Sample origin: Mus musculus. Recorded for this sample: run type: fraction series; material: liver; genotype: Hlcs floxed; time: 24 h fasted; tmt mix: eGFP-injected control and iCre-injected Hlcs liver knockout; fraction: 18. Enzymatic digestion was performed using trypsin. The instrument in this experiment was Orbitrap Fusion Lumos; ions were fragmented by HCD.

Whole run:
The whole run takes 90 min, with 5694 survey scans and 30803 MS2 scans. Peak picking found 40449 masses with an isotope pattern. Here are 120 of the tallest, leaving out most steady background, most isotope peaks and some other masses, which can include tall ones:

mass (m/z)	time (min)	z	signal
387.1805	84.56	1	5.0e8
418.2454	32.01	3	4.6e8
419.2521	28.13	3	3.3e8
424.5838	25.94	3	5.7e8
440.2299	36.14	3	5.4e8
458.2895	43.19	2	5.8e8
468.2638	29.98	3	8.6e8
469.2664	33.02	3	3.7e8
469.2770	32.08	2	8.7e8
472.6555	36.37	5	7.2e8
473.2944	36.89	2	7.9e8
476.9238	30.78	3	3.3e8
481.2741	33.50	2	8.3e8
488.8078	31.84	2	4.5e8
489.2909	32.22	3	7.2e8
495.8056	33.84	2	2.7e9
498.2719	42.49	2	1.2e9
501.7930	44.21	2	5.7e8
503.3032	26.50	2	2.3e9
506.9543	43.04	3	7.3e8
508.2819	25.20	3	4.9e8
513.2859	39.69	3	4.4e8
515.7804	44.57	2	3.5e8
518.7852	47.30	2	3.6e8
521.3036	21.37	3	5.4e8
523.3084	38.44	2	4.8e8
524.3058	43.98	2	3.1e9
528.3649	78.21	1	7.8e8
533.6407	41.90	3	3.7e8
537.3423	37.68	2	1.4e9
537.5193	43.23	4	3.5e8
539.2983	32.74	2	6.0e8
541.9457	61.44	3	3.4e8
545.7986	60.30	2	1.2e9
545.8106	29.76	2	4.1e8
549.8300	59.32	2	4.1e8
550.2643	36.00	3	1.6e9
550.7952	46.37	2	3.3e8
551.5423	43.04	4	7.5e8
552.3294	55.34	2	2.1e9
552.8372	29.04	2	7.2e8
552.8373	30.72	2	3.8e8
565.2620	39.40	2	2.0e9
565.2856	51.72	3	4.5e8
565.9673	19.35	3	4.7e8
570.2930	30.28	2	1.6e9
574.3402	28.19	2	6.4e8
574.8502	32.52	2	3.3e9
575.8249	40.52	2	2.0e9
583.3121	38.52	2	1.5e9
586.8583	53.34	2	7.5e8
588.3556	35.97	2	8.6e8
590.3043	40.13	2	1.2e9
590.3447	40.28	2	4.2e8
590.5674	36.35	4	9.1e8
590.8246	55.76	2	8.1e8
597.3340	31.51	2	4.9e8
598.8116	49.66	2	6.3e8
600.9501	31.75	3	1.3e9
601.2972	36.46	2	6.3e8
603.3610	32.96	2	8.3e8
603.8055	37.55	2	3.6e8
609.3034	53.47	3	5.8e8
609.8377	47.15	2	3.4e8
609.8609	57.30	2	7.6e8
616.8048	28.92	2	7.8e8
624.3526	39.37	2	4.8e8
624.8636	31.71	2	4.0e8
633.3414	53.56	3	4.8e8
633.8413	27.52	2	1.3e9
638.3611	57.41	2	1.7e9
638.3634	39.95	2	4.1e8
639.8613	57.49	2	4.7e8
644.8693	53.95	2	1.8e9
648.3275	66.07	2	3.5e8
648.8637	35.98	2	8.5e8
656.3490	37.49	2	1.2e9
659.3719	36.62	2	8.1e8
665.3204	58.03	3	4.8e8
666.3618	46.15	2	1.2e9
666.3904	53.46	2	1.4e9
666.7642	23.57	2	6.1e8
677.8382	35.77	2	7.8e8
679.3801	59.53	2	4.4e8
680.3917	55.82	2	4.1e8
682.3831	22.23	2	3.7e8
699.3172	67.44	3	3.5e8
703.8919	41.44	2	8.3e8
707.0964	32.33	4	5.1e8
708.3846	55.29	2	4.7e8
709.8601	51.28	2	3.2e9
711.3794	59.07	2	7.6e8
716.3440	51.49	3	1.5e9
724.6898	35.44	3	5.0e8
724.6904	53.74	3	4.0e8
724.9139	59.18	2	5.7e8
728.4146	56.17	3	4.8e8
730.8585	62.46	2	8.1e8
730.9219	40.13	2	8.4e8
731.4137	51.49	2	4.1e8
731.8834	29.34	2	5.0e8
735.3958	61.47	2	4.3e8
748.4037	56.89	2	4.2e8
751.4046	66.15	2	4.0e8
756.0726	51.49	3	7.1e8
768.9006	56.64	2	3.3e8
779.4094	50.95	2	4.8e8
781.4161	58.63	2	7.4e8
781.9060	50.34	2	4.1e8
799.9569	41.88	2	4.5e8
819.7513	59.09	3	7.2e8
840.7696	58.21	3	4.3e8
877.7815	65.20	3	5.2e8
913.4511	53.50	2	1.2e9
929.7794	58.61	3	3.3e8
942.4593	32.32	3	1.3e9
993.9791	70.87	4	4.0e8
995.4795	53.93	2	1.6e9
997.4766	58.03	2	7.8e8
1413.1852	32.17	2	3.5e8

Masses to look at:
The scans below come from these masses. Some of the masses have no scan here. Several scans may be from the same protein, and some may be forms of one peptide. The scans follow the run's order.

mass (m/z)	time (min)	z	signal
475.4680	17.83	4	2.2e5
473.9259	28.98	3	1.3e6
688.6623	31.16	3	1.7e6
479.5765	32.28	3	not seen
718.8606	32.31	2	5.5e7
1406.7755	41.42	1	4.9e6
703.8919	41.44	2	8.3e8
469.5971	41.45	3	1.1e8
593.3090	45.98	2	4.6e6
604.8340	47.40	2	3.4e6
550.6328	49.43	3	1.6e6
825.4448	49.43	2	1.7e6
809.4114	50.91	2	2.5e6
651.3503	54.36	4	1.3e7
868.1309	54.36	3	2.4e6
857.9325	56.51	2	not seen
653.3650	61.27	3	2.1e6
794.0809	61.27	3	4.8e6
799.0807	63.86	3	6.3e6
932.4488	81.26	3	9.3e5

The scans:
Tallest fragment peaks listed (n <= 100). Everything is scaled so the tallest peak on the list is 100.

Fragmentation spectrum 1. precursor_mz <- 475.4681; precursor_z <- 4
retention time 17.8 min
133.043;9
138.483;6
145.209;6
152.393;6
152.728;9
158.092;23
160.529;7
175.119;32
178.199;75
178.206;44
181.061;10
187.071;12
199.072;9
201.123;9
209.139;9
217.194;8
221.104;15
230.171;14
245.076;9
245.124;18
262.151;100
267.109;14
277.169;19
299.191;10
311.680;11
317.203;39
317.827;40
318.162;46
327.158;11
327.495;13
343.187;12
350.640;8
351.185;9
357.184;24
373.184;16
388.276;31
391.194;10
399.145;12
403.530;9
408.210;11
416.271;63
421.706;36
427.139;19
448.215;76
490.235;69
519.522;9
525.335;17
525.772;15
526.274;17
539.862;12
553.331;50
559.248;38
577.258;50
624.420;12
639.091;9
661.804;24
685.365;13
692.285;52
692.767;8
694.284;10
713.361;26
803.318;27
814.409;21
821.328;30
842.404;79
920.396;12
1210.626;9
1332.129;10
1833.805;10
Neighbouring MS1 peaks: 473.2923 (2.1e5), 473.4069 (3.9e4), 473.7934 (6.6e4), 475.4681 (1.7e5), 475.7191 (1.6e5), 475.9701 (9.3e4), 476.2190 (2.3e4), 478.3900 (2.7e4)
Ranking:
  [TMT6plex]-SVHC[Carbamidomethyl]EHVEDEGESR, probability 0.99
Fragment matches: 133.043 = Imm-C(cam), 158.092 = y1-NH3, 175.119 = y1, 187.071 = internal EG, 230.171 = intact tag, 245.076 = internal ED, 245.124 = y2-NH3, 262.151 = y2, 267.109 = internal EH, 277.169 = b3^2+, 317.203 = b1, 327.158 = b6^3+, 327.495 = b6^3+ isotope, 357.184 = b4^2+, 373.184 = y3-H2O, 388.276 = a2, 391.194 = y3, 416.271 = b2, 421.706 = b5^2+, 427.139 = internal HC[Carbamidomethyl]E, 448.215 = y4, 490.235 = b6^2+, 525.335 = a3, 553.331 = b3, 559.248 = y5-H2O, 577.258 = y5, 661.804 = b9^2+, 685.365 = a4, 692.285 = y6, 713.361 = b4, 803.318 = y7-H2O, 814.409 = a5, 821.328 = y7, 842.404 = b5, 920.396 = y8

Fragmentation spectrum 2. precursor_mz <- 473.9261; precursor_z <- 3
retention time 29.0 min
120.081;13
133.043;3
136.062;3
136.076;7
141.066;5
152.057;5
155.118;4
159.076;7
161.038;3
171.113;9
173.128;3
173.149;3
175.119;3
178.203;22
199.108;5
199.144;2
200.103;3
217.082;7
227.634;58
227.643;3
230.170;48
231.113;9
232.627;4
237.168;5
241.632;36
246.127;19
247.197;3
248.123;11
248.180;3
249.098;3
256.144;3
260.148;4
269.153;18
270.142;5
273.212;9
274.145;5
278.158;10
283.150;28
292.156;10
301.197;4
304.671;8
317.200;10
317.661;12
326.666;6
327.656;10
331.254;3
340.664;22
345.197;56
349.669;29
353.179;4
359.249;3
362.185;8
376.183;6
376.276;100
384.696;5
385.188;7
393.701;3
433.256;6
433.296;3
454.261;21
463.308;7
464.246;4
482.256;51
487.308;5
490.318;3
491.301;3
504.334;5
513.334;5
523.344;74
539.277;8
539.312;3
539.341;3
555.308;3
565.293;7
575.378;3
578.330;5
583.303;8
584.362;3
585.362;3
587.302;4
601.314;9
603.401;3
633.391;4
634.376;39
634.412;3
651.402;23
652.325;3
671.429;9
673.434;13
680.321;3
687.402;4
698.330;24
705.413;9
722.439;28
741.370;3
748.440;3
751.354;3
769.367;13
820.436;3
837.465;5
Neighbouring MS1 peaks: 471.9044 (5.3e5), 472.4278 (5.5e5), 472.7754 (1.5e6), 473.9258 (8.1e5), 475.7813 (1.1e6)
Ranking:
  [TMT6plex]-DHTN[Deamidated]AQFK[TMT6plex], probability 0.99
Fragment matches: 120.081 = Imm-F, 200.103 = internal AQ, 217.082 = internal TN[Deamidated], 230.170 = intact tag, 232.627 = b2-H2O^2+, 241.632 = b2^2+, 283.150 = b3-H2O^2+, 292.156 = b3^2+, 317.200 = a1, 340.664 = b4-H2O^2+, 345.197 = b1, 349.669 = b4^2+, 359.249 = y1-NH3, 376.183 = b5-H2O^2+, 376.276 = y1, 385.188 = b5^2+, 454.261 = a2, 464.246 = b2-H2O, 482.256 = b2, 523.344 = y2, 555.308 = a3, 565.293 = b3-H2O, 583.303 = b3, 633.391 = y3-H2O, 634.376 = y3-NH3, 651.402 = y3, 680.321 = b4-H2O, 698.330 = b4, 705.413 = y4-NH3, 722.439 = y4, 741.370 = a5, 751.354 = b5-H2O, 769.367 = b5, 820.436 = y5-NH3, 837.465 = y5

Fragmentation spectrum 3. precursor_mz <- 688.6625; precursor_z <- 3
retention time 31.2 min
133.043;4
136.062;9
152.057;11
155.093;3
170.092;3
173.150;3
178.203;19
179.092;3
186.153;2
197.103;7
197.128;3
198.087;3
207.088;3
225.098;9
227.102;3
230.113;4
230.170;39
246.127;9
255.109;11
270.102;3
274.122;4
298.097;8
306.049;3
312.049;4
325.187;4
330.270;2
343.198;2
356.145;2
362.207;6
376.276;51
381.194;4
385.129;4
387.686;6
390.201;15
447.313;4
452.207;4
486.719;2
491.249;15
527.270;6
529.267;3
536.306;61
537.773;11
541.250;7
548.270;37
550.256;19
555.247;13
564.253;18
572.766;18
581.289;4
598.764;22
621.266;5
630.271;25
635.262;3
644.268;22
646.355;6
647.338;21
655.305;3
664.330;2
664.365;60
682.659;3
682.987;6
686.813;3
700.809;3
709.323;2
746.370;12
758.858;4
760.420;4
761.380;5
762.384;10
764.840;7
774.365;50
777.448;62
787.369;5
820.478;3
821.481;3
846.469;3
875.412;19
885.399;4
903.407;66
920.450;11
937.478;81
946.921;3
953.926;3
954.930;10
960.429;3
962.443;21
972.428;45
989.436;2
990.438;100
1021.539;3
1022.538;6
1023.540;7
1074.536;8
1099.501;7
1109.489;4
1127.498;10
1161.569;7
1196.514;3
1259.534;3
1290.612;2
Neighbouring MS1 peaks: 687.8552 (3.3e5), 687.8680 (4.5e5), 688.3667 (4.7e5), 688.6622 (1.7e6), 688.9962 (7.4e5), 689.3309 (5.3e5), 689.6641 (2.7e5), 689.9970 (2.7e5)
Ranking:
  [TMT6plex]-C[Carbamidomethyl]TGPEESHC[Carbamidomethyl]LQC[Carbamidomethyl]K[TMT6plex], probability 0.99
Fragment matches: 133.043 = Imm-C(cam), 197.103 = internal SH-CO, 207.088 = internal SH-H2O, 225.098 = internal SH, 227.102 = internal PE, 230.170 = intact tag, 246.127 = internal C[Carbamidomethyl]L-CO, 270.102 = internal HC[Carbamidomethyl]-CO, 274.122 = internal C[Carbamidomethyl]L, 298.097 = internal HC[Carbamidomethyl], 356.145 = internal PEE, 362.207 = a1, 376.276 = y1, 385.129 = internal SHC[Carbamidomethyl], 390.201 = b1, 491.249 = b2, 536.306 = y2, 537.773 = y6^2+, 548.270 = b3, 555.247 = b8-H2O^2+, 564.253 = b8^2+, 581.289 = y7^2+, 635.262 = b9-H2O^2+, 644.268 = b9^2+, 646.355 = y3-H2O, 647.338 = y3-NH3, 664.365 = y3, 682.659 = precursor-H2O^3+, 682.987 = precursor-NH3^3+, 700.809 = b10^2+, 746.370 = a5, 758.858 = y10^2+, 760.420 = y4-NH3, 764.840 = b11^2+, 774.365 = b5, 777.448 = y4, 787.369 = y11^2+, 875.412 = a6, 885.399 = b6-H2O, 903.407 = b6, 920.450 = y5-NH3, 937.478 = y5, 962.443 = a7, 972.428 = b7-H2O, 990.438 = b7, 1074.536 = y6, 1099.501 = a8, 1109.489 = b8-H2O, 1127.498 = b8, 1161.569 = y7, 1290.612 = y8

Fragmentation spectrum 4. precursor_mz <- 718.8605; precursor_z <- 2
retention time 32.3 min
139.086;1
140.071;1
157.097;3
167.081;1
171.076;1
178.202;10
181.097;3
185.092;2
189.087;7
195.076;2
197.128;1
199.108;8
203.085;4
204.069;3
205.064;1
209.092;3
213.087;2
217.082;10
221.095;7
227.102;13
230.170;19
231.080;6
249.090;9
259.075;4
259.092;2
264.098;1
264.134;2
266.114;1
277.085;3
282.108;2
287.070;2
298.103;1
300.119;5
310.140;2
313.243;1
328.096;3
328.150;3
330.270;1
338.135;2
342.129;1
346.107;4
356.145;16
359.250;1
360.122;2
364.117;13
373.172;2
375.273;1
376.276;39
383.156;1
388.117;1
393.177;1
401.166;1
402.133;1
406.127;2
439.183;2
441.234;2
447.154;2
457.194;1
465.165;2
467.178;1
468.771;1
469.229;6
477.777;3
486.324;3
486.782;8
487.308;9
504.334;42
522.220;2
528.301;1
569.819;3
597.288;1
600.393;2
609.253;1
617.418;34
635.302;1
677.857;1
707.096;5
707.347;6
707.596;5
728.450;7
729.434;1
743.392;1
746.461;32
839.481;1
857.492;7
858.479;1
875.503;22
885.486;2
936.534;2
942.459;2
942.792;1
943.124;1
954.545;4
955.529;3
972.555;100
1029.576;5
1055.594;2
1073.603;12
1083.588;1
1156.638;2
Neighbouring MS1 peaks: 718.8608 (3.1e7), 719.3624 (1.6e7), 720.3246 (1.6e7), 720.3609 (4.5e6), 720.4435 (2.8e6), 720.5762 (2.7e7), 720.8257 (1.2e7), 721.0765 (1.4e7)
Ranking:
  SEM[Oxidation]TPEELQK[TMT6plex], probability 0.99
Fragment matches: 181.097 = internal TP-H2O, 189.087 = a2, 199.108 = internal TP, 209.092 = internal PE-H2O, 217.082 = b2, 221.095 = internal M[Oxidation]T-CO, 227.102 = internal PE, 230.170 = intact tag, 231.080 = internal M[Oxidation]T-H2O, 249.090 = internal M[Oxidation]T, 259.075 = internal EM[Oxidation]-H2O, 259.092 = internal EE, 277.085 = internal EM[Oxidation], 300.119 = b3-CH4SO, 310.140 = internal TPE-H2O, 328.150 = internal TPE, 338.135 = internal PEE-H2O, 346.107 = b3-H2O, 356.145 = internal PEE, 359.250 = y1-NH3, 364.117 = b3, 376.276 = y1, 401.166 = b4-CH4SO, 447.154 = b4-H2O, 457.194 = internal TPEE, 465.165 = b4, 469.229 = internal PEEL, 477.777 = y6-H2O^2+, 486.324 = y2-H2O, 486.782 = y6^2+, 487.308 = y2-NH3, 504.334 = y2, 528.301 = y7-H2O^2+, 597.288 = internal PEELQ, 600.393 = y3-NH3, 617.418 = y3, 728.450 = y4-H2O, 729.434 = y4-NH3, 746.461 = y4, 857.492 = y5-H2O, 858.479 = y5-NH3, 875.503 = y5, 954.545 = y6-H2O, 955.529 = y6-NH3, 972.555 = y6, 1055.594 = y7-H2O, 1073.603 = y7, 1156.638 = y8-CH4SO

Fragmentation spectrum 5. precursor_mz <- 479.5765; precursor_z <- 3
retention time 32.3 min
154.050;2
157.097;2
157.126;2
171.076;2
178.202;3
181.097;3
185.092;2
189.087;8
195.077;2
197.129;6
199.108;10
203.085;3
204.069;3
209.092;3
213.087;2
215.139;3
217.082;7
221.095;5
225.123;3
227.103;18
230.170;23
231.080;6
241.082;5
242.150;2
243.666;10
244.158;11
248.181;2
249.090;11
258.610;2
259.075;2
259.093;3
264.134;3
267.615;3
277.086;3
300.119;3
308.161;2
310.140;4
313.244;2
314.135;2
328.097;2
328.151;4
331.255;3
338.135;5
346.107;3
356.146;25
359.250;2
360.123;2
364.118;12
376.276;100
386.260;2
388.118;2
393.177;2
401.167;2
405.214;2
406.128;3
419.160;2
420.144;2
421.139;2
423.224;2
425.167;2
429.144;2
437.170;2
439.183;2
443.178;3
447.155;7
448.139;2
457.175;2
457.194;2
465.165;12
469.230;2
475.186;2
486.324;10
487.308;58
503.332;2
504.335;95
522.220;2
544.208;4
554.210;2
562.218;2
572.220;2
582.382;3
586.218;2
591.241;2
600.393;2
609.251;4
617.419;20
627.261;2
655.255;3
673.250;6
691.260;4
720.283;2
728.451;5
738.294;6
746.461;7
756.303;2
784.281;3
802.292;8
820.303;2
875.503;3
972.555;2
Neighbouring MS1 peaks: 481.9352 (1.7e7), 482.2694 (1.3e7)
The same neutral mass as scan 4, at another charge and at about the same time. Shared peaks include that scan's b3, b4, y1, y2, y3, y4, y5 and y6.
Ranking:
  SEM[Oxidation]TPEELQK[TMT6plex], probability 0.99
Fragment matches: 181.097 = internal TP-H2O, 189.087 = a2, 199.108 = internal TP, 209.092 = internal PE-H2O, 217.082 = b2, 221.095 = internal M[Oxidation]T-CO, 227.103 = internal PE, 230.170 = intact tag, 231.080 = internal M[Oxidation]T-H2O, 241.082 = internal EE-H2O, 242.150 = internal LQ, 244.158 = y2-NH3^2+, 249.090 = internal M[Oxidation]T, 259.075 = internal EM[Oxidation]-H2O, 259.093 = internal EE, 277.086 = internal EM[Oxidation], 300.119 = b3-CH4SO, 310.140 = internal TPE-H2O, 328.151 = internal TPE, 338.135 = internal PEE-H2O, 346.107 = b3-H2O, 356.146 = internal PEE, 359.250 = y1-NH3, 364.118 = b3, 376.276 = y1, 401.167 = b4-CH4SO, 437.170 = a4, 447.155 = b4-H2O, 457.194 = internal TPEE, 465.165 = b4, 469.230 = internal PEEL, 475.186 = internal EM[Oxidation]TP, 486.324 = y2-H2O, 487.308 = y2-NH3, 504.335 = y2, 544.208 = b5-H2O, 562.218 = b5, 600.393 = y3-NH3, 617.419 = y3, 627.261 = b6-CH4SO, 673.250 = b6-H2O, 691.260 = b6, 728.451 = y4-H2O, 746.461 = y4, 756.303 = b7-CH4SO, 802.292 = b7-H2O, 820.303 = b7, 875.503 = y5, 972.555 = y6

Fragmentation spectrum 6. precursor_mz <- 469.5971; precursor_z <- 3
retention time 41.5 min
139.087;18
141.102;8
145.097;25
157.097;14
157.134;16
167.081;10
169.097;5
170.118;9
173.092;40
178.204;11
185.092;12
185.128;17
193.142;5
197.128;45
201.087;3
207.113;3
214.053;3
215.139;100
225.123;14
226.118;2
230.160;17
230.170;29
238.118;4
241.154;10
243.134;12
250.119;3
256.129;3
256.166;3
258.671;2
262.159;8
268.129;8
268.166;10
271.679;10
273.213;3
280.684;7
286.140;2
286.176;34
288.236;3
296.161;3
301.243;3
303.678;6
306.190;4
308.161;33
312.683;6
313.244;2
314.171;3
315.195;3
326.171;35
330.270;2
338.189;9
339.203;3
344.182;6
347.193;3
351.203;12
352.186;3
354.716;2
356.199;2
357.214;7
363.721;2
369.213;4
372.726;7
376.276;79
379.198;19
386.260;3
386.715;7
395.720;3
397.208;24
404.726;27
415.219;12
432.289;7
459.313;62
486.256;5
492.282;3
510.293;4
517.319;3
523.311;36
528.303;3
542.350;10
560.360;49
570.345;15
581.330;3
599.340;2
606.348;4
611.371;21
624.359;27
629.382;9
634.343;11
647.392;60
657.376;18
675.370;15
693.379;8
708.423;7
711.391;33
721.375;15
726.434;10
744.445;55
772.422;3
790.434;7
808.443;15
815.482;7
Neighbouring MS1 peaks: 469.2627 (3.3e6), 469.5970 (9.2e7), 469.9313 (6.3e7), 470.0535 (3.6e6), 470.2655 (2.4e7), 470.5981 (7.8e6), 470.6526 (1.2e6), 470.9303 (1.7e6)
Ranking:
  EITALAPSTM[Oxidation]K[TMT6plex], probability 0.99
Fragment matches: 215.139 = a2, 225.123 = b2-H2O, 230.160 = y2-CH4SO^2+, 230.170 = intact tag, 238.118 = internal APS-H2O, 243.134 = b2, 256.129 = internal APS, 256.166 = internal ALA, 262.159 = y2^2+, 268.129 = internal PST-H2O, 268.166 = internal ITA-H2O, 280.684 = y3-CH4SO^2+, 286.140 = internal PST, 286.176 = internal ITA, 303.678 = y3-H2O^2+, 312.683 = y3^2+, 326.171 = b3-H2O, 344.182 = b3, 347.193 = y4-H2O^2+, 356.199 = y4^2+, 357.214 = internal TALA, 369.213 = internal LAPS, 372.726 = y5-CH4SO^2+, 376.276 = y1, 395.720 = y5-H2O^2+, 397.208 = b4-H2O, 404.726 = y5^2+, 415.219 = b4, 459.313 = y2-CH4SO, 510.293 = b5-H2O, 523.311 = y2, 528.303 = b5, 560.360 = y3-CH4SO, 581.330 = b6-H2O, 599.340 = b6, 606.348 = y3-H2O, 624.359 = y3, 647.392 = y4-CH4SO, 693.379 = y4-H2O, 711.391 = y4, 744.445 = y5-CH4SO, 790.434 = y5-H2O, 808.443 = y5, 815.482 = y6-CH4SO

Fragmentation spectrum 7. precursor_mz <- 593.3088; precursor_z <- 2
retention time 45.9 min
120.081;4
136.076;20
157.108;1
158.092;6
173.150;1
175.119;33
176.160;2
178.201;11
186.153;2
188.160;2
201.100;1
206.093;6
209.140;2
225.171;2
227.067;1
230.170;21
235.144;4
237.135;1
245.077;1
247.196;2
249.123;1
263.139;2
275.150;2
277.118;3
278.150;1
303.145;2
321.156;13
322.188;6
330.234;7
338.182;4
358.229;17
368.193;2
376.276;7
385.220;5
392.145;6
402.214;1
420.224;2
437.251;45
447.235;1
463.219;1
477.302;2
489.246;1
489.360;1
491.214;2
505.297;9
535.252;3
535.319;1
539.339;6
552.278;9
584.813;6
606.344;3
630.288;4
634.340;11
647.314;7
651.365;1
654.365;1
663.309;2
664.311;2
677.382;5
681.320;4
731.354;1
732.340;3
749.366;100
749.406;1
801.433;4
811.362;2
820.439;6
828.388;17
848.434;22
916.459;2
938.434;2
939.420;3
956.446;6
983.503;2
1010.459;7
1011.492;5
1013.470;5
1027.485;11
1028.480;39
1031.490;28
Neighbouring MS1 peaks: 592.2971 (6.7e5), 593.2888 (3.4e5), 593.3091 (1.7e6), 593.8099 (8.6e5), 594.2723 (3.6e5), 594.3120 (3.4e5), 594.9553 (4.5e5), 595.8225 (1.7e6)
Ranking:
  [TMT6plex]-QFEDVYR, probability 0.99
Fragment matches: 120.081 = Imm-F, 136.076 = Imm-Y, 157.108 = y1-H2O, 158.092 = y1-NH3, 175.119 = y1, 227.067 = internal ED-H2O, 230.170 = intact tag, 235.144 = internal VY-CO, 245.077 = internal ED, 249.123 = internal FE-CO, 263.139 = internal VY, 277.118 = internal FE, 321.156 = y2-NH3, 330.234 = a1, 338.182 = y2, 358.229 = b1, 392.145 = internal FED, 420.224 = y3-NH3, 437.251 = y3, 477.302 = a2, 491.214 = internal FEDV, 505.297 = b2, 535.252 = y4-NH3, 552.278 = y4, 606.344 = a3, 634.340 = b3, 663.309 = y5-H2O, 681.320 = y5, 731.354 = b4-H2O, 732.340 = b4-NH3, 749.366 = b4, 811.362 = y6-NH3, 820.439 = a5, 828.388 = y6, 848.434 = b5, 983.503 = a6, 1011.492 = b6

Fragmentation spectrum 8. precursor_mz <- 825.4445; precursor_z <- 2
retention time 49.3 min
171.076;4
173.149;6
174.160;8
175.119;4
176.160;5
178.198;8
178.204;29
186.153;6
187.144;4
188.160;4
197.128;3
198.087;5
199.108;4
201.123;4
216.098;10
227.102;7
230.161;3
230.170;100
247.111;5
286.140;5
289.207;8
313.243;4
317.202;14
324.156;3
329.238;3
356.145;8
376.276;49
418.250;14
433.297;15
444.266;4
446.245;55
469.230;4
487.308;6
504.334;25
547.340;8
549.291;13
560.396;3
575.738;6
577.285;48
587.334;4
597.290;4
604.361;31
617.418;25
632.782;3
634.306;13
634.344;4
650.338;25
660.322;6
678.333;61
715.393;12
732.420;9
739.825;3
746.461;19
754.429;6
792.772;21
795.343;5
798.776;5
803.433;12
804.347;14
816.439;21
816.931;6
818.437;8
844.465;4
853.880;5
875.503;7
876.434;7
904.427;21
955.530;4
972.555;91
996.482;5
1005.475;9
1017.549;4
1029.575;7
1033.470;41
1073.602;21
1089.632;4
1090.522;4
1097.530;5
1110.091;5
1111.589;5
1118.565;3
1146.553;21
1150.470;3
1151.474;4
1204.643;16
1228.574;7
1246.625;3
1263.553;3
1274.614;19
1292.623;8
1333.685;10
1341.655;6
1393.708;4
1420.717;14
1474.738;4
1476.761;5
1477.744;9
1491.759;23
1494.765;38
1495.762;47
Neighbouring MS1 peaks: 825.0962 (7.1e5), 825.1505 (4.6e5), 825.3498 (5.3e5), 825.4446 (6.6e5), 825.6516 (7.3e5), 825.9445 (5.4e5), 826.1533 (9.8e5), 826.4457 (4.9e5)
Compared with scan 5, this peptide measures about 213.17 Da heavier. Shared peaks include scan 5's y1, y2, y3, y4, y5 and y6. Moved by the same mass: scan 5's b3 to 577.285, b4 to 678.333, b6 to 904.427, b7 to 1033.470.
Ranking:
  [TMT6plex]-SEMTPEELQK[TMT6plex], probability 0.99
Fragment matches: 199.108 = internal TP, 227.102 = internal PE, 230.170 = intact tag, 289.207 = a1, 317.202 = b1, 356.145 = internal PEE, 376.276 = y1, 418.250 = a2, 446.245 = b2, 469.230 = internal PEEL, 487.308 = y2-NH3, 504.334 = y2, 549.291 = a3, 577.285 = b3, 597.290 = internal PEELQ, 617.418 = y3, 650.338 = a4, 660.322 = b4-H2O, 678.333 = b4, 746.461 = y4, 816.439 = precursor-H2O^2+, 816.931 = precursor-NH3^2+, 875.503 = y5, 876.434 = a6, 904.427 = b6, 955.530 = y6-NH3, 972.555 = y6, 1005.475 = a7, 1033.470 = b7, 1073.602 = y7, 1118.565 = a8, 1146.553 = b8, 1204.643 = y8, 1246.625 = a9, 1274.614 = b9, 1333.685 = y9

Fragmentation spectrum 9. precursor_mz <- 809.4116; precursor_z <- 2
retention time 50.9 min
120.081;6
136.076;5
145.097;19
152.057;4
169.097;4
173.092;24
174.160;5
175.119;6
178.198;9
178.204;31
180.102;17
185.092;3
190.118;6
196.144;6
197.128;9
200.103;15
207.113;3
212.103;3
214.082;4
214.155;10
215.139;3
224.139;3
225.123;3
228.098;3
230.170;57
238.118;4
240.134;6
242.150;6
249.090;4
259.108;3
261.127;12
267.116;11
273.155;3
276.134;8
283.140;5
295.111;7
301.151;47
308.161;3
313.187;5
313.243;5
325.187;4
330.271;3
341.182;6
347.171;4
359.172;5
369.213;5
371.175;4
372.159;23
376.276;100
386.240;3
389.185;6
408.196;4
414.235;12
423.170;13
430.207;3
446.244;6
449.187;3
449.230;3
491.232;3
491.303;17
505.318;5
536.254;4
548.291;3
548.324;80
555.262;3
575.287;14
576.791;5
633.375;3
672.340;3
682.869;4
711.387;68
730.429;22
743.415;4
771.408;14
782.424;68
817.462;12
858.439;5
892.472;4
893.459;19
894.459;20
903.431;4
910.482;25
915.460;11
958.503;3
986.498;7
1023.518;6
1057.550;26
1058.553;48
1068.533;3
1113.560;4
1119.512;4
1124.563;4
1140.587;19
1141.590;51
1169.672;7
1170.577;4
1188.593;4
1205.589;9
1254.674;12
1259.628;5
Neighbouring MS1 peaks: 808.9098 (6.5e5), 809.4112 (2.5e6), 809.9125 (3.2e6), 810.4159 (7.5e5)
Ranking:
  TAQIM[Oxidation]FQAYGDK[TMT6plex], probability 0.99
Fragment matches: 120.081 = Imm-F, 136.076 = Imm-Y, 145.097 = a2, 173.092 = b2, 200.103 = internal AQ, 214.155 = internal QI-CO, 230.170 = intact tag, 242.150 = internal QI, 261.127 = internal IM[Oxidation], 267.116 = internal M[Oxidation]F-CO, 273.155 = a3, 276.134 = internal FQ, 283.140 = b3-H2O, 295.111 = internal M[Oxidation]F, 301.151 = b3, 313.187 = internal AQI, 347.171 = internal FQA, 376.276 = y1, 386.240 = a4, 389.185 = internal QIM[Oxidation], 408.196 = internal IM[Oxidation]F, 414.235 = b4, 423.170 = internal M[Oxidation]FQ, 491.303 = y2, 536.254 = internal QIM[Oxidation]F, 548.324 = y3, 711.387 = y4, 782.424 = y5, 892.472 = y6-H2O, 893.459 = y6-NH3, 894.459 = y6-NH3 isotope, 910.482 = y6, 1057.550 = y7, 1140.587 = y8-CH4SO

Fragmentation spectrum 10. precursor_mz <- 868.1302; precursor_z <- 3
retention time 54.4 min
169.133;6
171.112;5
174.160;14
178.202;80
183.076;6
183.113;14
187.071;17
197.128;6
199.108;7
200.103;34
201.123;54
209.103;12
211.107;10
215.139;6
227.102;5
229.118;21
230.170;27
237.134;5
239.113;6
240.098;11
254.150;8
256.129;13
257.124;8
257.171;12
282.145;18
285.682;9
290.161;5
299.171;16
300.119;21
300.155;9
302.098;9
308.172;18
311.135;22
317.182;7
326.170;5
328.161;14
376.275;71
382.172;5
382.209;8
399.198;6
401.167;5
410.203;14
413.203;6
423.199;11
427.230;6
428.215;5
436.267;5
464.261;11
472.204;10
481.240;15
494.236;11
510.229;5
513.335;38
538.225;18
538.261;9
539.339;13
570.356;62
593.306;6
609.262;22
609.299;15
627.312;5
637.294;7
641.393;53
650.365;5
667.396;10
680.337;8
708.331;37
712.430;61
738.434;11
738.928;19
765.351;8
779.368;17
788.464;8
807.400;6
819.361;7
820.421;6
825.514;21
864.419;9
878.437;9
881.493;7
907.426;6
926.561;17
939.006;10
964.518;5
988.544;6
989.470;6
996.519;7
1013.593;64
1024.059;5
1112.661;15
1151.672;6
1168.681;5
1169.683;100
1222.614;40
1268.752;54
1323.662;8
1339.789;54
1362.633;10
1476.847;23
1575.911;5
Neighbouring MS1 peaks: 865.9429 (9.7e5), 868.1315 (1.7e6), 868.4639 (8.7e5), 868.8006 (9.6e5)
Ranking:
  EVAQQAVDADVHAVGVSTLAAGHK[TMT6plex], probability 0.99
Fragment matches: 171.112 = internal VA, 187.071 = internal DA, 197.128 = internal TL-H2O, 200.103 = internal AQ, 201.123 = a2, 209.103 = internal HA, 211.107 = b2-H2O, 215.139 = internal TL, 229.118 = b2, 230.170 = intact tag, 237.134 = internal VH, 257.124 = internal QQ, 257.171 = y2^2+, 282.145 = b3-H2O, 285.682 = y3^2+, 299.171 = internal VAQ, 300.155 = b3, 302.098 = internal DAD, 308.172 = internal VHA, 328.161 = internal AQQ, 376.275 = y1, 399.198 = internal AQQA, 401.167 = internal VDAD, 410.203 = b4-H2O, 423.199 = internal ADVH, 427.230 = internal VAQQ, 428.215 = b4, 513.335 = y2, 538.261 = b5-H2O, 570.356 = y3, 609.299 = b6-H2O, 627.312 = b6, 641.393 = y4, 712.430 = y5, 738.928 = y13^2+, 788.464 = y14^2+, 825.514 = y6, 881.493 = y16^2+, 926.561 = y7, 939.006 = y17^2+, 988.544 = y18^2+, 1013.593 = y8, 1024.059 = y19^2+, 1112.661 = y9, 1151.672 = y10-H2O, 1169.683 = y10, 1268.752 = y11, 1339.789 = y12, 1476.847 = y13, 1575.911 = y14

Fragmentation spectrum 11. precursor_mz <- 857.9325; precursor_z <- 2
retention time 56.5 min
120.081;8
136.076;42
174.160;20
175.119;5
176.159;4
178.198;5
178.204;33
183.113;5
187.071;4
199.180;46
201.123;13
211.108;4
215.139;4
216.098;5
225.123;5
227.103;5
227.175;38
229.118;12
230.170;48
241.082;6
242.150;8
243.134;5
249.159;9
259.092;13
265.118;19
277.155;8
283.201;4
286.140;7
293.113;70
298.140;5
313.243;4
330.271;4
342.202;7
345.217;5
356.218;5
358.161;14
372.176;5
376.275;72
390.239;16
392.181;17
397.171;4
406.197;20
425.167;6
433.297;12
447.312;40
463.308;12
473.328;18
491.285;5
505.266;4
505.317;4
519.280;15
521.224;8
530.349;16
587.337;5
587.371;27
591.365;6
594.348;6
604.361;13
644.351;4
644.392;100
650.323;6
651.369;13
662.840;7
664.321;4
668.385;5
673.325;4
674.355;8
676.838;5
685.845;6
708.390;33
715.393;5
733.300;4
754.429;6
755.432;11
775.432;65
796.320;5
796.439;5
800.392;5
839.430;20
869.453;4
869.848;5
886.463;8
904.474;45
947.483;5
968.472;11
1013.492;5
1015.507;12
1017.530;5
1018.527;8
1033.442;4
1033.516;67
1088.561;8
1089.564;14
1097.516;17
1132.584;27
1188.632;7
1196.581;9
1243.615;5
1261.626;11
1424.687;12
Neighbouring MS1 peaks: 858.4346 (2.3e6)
Ranking:
  LIYEVEEMGGM[Oxidation]AK[TMT6plex], probability 0.99
Fragment matches: 136.076 = Imm-Y, 199.180 = a2, 227.175 = b2, 230.170 = intact tag, 358.161 = internal EVE, 376.275 = y1, 390.239 = b3, 392.181 = internal YEV, 406.197 = internal IYE, 447.312 = y2, 491.285 = a4, 505.266 = internal IYEV, 519.280 = b4, 521.224 = internal YEVE, 530.349 = y3-CH4SO, 587.371 = y4-CH4SO, 594.348 = y3, 644.392 = y5-CH4SO, 651.369 = y4, 708.390 = y5, 775.432 = y6-CH4SO, 839.430 = y6, 904.474 = y7-CH4SO, 968.472 = y7, 1033.516 = y8-CH4SO, 1097.516 = y8, 1132.584 = y9-CH4SO, 1196.581 = y9, 1261.626 = y10-CH4SO, 1424.687 = y11-CH4SO

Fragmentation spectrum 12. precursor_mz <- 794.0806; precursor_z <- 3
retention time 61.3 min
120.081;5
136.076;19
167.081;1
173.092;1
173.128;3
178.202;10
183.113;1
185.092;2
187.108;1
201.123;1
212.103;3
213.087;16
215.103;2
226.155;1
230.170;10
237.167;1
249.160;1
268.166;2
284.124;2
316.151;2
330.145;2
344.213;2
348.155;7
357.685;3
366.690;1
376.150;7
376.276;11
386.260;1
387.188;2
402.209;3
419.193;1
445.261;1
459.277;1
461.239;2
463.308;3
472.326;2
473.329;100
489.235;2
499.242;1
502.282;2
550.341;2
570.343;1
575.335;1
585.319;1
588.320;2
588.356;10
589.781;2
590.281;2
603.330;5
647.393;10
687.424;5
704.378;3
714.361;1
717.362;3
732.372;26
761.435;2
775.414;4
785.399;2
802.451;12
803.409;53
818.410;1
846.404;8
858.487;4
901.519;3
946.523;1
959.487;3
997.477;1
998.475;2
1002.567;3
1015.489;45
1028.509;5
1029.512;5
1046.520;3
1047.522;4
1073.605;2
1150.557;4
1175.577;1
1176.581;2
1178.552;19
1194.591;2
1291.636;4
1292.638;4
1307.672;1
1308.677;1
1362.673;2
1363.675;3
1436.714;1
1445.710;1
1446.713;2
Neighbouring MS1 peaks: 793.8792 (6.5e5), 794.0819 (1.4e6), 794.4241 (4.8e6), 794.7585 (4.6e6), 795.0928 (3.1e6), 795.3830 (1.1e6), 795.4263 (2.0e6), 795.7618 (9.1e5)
Ranking:
  [TMT6plex]-TQEEEISFLESPNPSSK[TMT6plex], probability 0.90
Fragment matches: 120.081 = Imm-F, 230.170 = intact tag, 376.276 = y1, 459.277 = b2, 463.308 = y2, 550.341 = y3, 585.319 = y9-H2O^2+, 588.320 = b3, 647.393 = y4, 717.362 = b4, 761.435 = y5, 818.410 = a5, 846.404 = b5, 858.487 = y6, 959.487 = b6, 1028.509 = b7-H2O, 1029.512 = b7-H2O isotope, 1046.520 = b7, 1175.577 = b8-H2O

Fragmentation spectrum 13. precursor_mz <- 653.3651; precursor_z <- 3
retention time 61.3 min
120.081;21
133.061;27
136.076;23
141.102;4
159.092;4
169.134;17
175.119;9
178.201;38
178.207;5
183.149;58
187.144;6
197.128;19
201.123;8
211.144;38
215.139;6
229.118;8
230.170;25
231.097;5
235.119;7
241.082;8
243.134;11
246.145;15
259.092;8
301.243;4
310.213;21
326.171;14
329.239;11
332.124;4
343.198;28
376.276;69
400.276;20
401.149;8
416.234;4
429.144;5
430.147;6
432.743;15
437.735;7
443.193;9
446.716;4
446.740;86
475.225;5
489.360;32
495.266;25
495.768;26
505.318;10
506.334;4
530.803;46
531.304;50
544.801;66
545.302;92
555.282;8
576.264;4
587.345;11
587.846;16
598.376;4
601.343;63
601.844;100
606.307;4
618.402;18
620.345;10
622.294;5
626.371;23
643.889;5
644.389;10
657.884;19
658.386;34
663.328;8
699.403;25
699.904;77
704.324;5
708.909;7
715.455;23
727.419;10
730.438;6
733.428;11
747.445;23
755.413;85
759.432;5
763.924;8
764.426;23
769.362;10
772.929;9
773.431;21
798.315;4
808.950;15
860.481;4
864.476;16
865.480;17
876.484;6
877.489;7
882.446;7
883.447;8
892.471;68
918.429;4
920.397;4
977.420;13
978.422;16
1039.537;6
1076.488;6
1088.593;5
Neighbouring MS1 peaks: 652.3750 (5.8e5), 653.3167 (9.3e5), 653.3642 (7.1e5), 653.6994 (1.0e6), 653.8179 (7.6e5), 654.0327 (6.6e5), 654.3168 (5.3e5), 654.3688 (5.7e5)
Ranking:
  [TMT6plex]-VAPEEHPVLLTEAPLN, probability 0.99
Fragment matches: 133.061 = y1, 229.118 = y2-NH3, 230.170 = intact tag, 246.145 = y2, 301.243 = a1, 310.213 = internal PVL, 326.171 = y3-NH3, 329.239 = b1, 343.198 = y3, 400.276 = b2, 437.735 = b6-H2O^2+, 446.740 = b6^2+, 495.266 = b7^2+, 495.768 = b7^2+ isotope, 544.801 = b8^2+, 598.376 = a4, 601.343 = b9^2+, 626.371 = b4, 657.884 = b10^2+, 699.403 = b11-H2O^2+, 727.419 = a5, 755.413 = b5, 763.924 = b12-H2O^2+, 772.929 = b12^2+, 864.476 = a6, 865.480 = a6 isotope, 892.471 = b6, 1088.593 = b8

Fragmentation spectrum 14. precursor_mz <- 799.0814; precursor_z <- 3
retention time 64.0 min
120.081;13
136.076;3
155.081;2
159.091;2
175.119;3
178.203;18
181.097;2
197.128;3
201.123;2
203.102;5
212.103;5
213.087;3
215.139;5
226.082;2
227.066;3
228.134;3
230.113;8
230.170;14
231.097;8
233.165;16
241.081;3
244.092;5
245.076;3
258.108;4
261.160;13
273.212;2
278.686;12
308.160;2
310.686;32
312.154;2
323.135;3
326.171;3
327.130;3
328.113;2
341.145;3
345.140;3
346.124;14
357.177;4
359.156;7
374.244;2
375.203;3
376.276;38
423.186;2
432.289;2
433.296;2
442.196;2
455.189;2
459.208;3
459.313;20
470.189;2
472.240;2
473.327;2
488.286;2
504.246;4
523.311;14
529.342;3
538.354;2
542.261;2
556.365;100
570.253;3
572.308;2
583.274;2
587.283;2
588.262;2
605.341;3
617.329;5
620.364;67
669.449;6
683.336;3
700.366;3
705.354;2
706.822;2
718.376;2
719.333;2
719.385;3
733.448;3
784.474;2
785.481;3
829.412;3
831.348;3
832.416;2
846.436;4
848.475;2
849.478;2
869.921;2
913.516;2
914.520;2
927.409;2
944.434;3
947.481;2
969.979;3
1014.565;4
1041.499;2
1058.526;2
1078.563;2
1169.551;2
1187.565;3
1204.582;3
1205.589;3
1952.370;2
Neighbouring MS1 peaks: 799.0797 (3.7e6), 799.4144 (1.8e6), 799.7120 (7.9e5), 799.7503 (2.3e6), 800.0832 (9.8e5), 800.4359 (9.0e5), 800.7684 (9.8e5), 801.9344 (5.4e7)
Ranking:
  LFLNETQTQEITEDIPM[Oxidation]K[TMT6plex], probability 0.99
Fragment matches: 120.081 = Imm-F, 230.170 = intact tag, 233.165 = a2, 261.160 = b2, 278.686 = y3-CH4SO^2+, 310.686 = y3^2+, 326.171 = internal DIP, 327.130 = internal NET-H2O, 328.113 = internal TED-H2O, 341.145 = internal ETQ-H2O, 345.140 = internal NET, 346.124 = internal TED, 357.177 = internal LNE, 359.156 = internal ETQ, 374.244 = b3, 375.203 = internal FLN, 376.276 = y1, 459.208 = internal ITED, 459.313 = y2-CH4SO, 472.240 = internal TQEI, 488.286 = b4, 504.246 = internal FLNE, 523.311 = y2, 556.365 = y3-CH4SO, 617.329 = b5, 620.364 = y3, 669.449 = y4-CH4SO, 700.366 = b6-H2O, 718.376 = b6, 733.448 = y4, 784.474 = y5-CH4SO, 829.412 = b7-NH3, 846.436 = b7, 848.475 = y5, 913.516 = y6-CH4SO, 914.520 = y6-CH4SO isotope, 947.481 = b8, 1014.565 = y7-CH4SO, 1078.563 = y7, 1187.565 = b10-NH3, 1204.582 = b10, 1205.589 = b10 isotope

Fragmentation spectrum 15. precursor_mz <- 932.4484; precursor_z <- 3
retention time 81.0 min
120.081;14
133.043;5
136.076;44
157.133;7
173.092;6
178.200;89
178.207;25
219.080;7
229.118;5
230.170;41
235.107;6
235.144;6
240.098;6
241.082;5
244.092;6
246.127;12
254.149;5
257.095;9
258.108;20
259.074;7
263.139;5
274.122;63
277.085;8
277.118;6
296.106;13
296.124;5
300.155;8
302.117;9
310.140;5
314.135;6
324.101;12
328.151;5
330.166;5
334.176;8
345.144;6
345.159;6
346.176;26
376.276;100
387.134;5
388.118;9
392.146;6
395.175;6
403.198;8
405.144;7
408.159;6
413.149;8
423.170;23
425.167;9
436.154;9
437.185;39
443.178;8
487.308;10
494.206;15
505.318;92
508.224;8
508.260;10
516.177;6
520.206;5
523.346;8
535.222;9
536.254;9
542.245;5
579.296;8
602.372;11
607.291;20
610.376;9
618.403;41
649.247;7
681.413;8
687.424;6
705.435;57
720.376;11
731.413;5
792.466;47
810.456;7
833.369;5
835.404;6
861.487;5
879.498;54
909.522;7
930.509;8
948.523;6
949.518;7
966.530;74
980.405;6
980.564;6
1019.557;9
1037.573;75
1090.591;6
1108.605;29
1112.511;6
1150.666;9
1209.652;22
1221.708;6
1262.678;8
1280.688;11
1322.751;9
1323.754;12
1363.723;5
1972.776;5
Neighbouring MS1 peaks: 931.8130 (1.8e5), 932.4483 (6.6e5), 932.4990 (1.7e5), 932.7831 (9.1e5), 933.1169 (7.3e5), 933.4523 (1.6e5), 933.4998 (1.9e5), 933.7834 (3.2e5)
Ranking:
  LC[Carbamidomethyl]YVALDFEQEM[Oxidation]ATAASSSSLEK[TMT6plex], probability 0.99
Fragment matches: 120.081 = Imm-F, 133.043 = Imm-C(cam), 136.076 = Imm-Y, 173.092 = internal AT, 219.080 = internal M[Oxidation]A, 229.118 = internal LD, 230.170 = intact tag, 235.144 = internal YV-CO, 240.098 = internal EQ-H2O, 246.127 = a2, 258.108 = internal EQ, 259.074 = internal EM[Oxidation]-H2O, 263.139 = internal YV, 274.122 = b2, 277.085 = internal EM[Oxidation], 277.118 = internal FE, 296.106 = internal C[Carbamidomethyl]Y-CO, 300.155 = internal ALD, 324.101 = internal C[Carbamidomethyl]Y, 330.166 = internal SLE, 334.176 = internal YVA, 376.276 = y1, 387.134 = internal QEM[Oxidation]-H2O, 392.146 = internal DFE, 405.144 = internal QEM[Oxidation], 423.170 = internal C[Carbamidomethyl]YV, 437.185 = b3, 487.308 = y2-H2O, 494.206 = internal C[Carbamidomethyl]YVA, 505.318 = y2, 508.260 = a4, 520.206 = internal DFEQ, 536.254 = b4, 579.296 = a5, 607.291 = b5, 618.403 = y3, 687.424 = y4-H2O, 705.435 = y4, 720.376 = b6, 792.466 = y5, 835.404 = b7, 861.487 = y6-H2O, 879.498 = y6, 948.523 = y7-H2O, 949.518 = y7-H2O isotope, 966.530 = y7, 1019.557 = y8-H2O, 1037.573 = y8, 1090.591 = y9-H2O, 1108.605 = y9, 1209.652 = y10, 1262.678 = y11-H2O, 1280.688 = y11, 1363.723 = y12-CH4SO

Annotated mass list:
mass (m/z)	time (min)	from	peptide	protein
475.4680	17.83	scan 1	[TMT6plex]-SVHC[Carbamidomethyl]EHVEDEGESR	Acaca
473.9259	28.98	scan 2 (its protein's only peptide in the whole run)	[TMT6plex]-DHTN[Deamidated]AQFK[TMT6plex]	Ndufs3 (rests on one peptide)
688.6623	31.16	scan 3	[TMT6plex]-C[Carbamidomethyl]TGPEESHC[Carbamidomethyl]LQC[Carbamidomethyl]K[TMT6plex]	Creld1
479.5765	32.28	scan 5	SEM[Oxidation]TPEELQK[TMT6plex]	Snrpd2
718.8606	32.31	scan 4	SEM[Oxidation]TPEELQK[TMT6plex]	Snrpd2
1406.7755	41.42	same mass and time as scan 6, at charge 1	EITALAPSTM[Oxidation]K[TMT6plex]	Actg1 (or a close relative)
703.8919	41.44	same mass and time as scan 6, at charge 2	EITALAPSTM[Oxidation]K[TMT6plex]	Actg1 (or a close relative)
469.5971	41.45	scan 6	EITALAPSTM[Oxidation]K[TMT6plex]	Actg1 (or a close relative)
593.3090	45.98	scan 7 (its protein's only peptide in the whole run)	[TMT6plex]-QFEDVYR	Aadac (rests on one peptide)
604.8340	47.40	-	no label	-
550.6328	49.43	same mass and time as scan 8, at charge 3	[TMT6plex]-SEMTPEELQK[TMT6plex]	Snrpd2
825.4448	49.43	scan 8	[TMT6plex]-SEMTPEELQK[TMT6plex]	Snrpd2
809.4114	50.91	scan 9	TAQIM[Oxidation]FQAYGDK[TMT6plex]	Acaca
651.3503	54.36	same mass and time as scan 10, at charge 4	EVAQQAVDADVHAVGVSTLAAGHK[TMT6plex]	Mmut
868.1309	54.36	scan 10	EVAQQAVDADVHAVGVSTLAAGHK[TMT6plex]	Mmut
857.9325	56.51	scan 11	LIYEVEEMGGM[Oxidation]AK[TMT6plex]	Mmut
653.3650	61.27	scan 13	[TMT6plex]-VAPEEHPVLLTEAPLN	Actg1 (or a close relative)
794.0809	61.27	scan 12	[TMT6plex]-TQEEEISFLESPNPSSK[TMT6plex]	Sel1l
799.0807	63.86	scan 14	LFLNETQTQEITEDIPM[Oxidation]K[TMT6plex]	Iars1
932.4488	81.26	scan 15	LC[Carbamidomethyl]YVALDFEQEM[Oxidation]ATAASSSSLEK[TMT6plex]	Actg1 (or a close relative)

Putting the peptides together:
- Scans 1 and 9: 2 peptides of Acetyl-CoA carboxylase 1 (Acaca, Q5SWU9). These scans cover residues 1552-1563 and 1765-1778 of its 2345 residues.
- Scans 6, 13 and 15: 3 peptides of Actin, cytoplasmic 2 (Actg1, P63260). These scans cover residues 96-111, 216-238 and 316-326 of its 375 residues. Each could also come from a close relative.
- Scans 10 and 11: 2 peptides of Methylmalonyl-CoA mutase, mitochondrial (Mmut, P16332). These scans cover residues 443-455 and 654-677 of its 748 residues.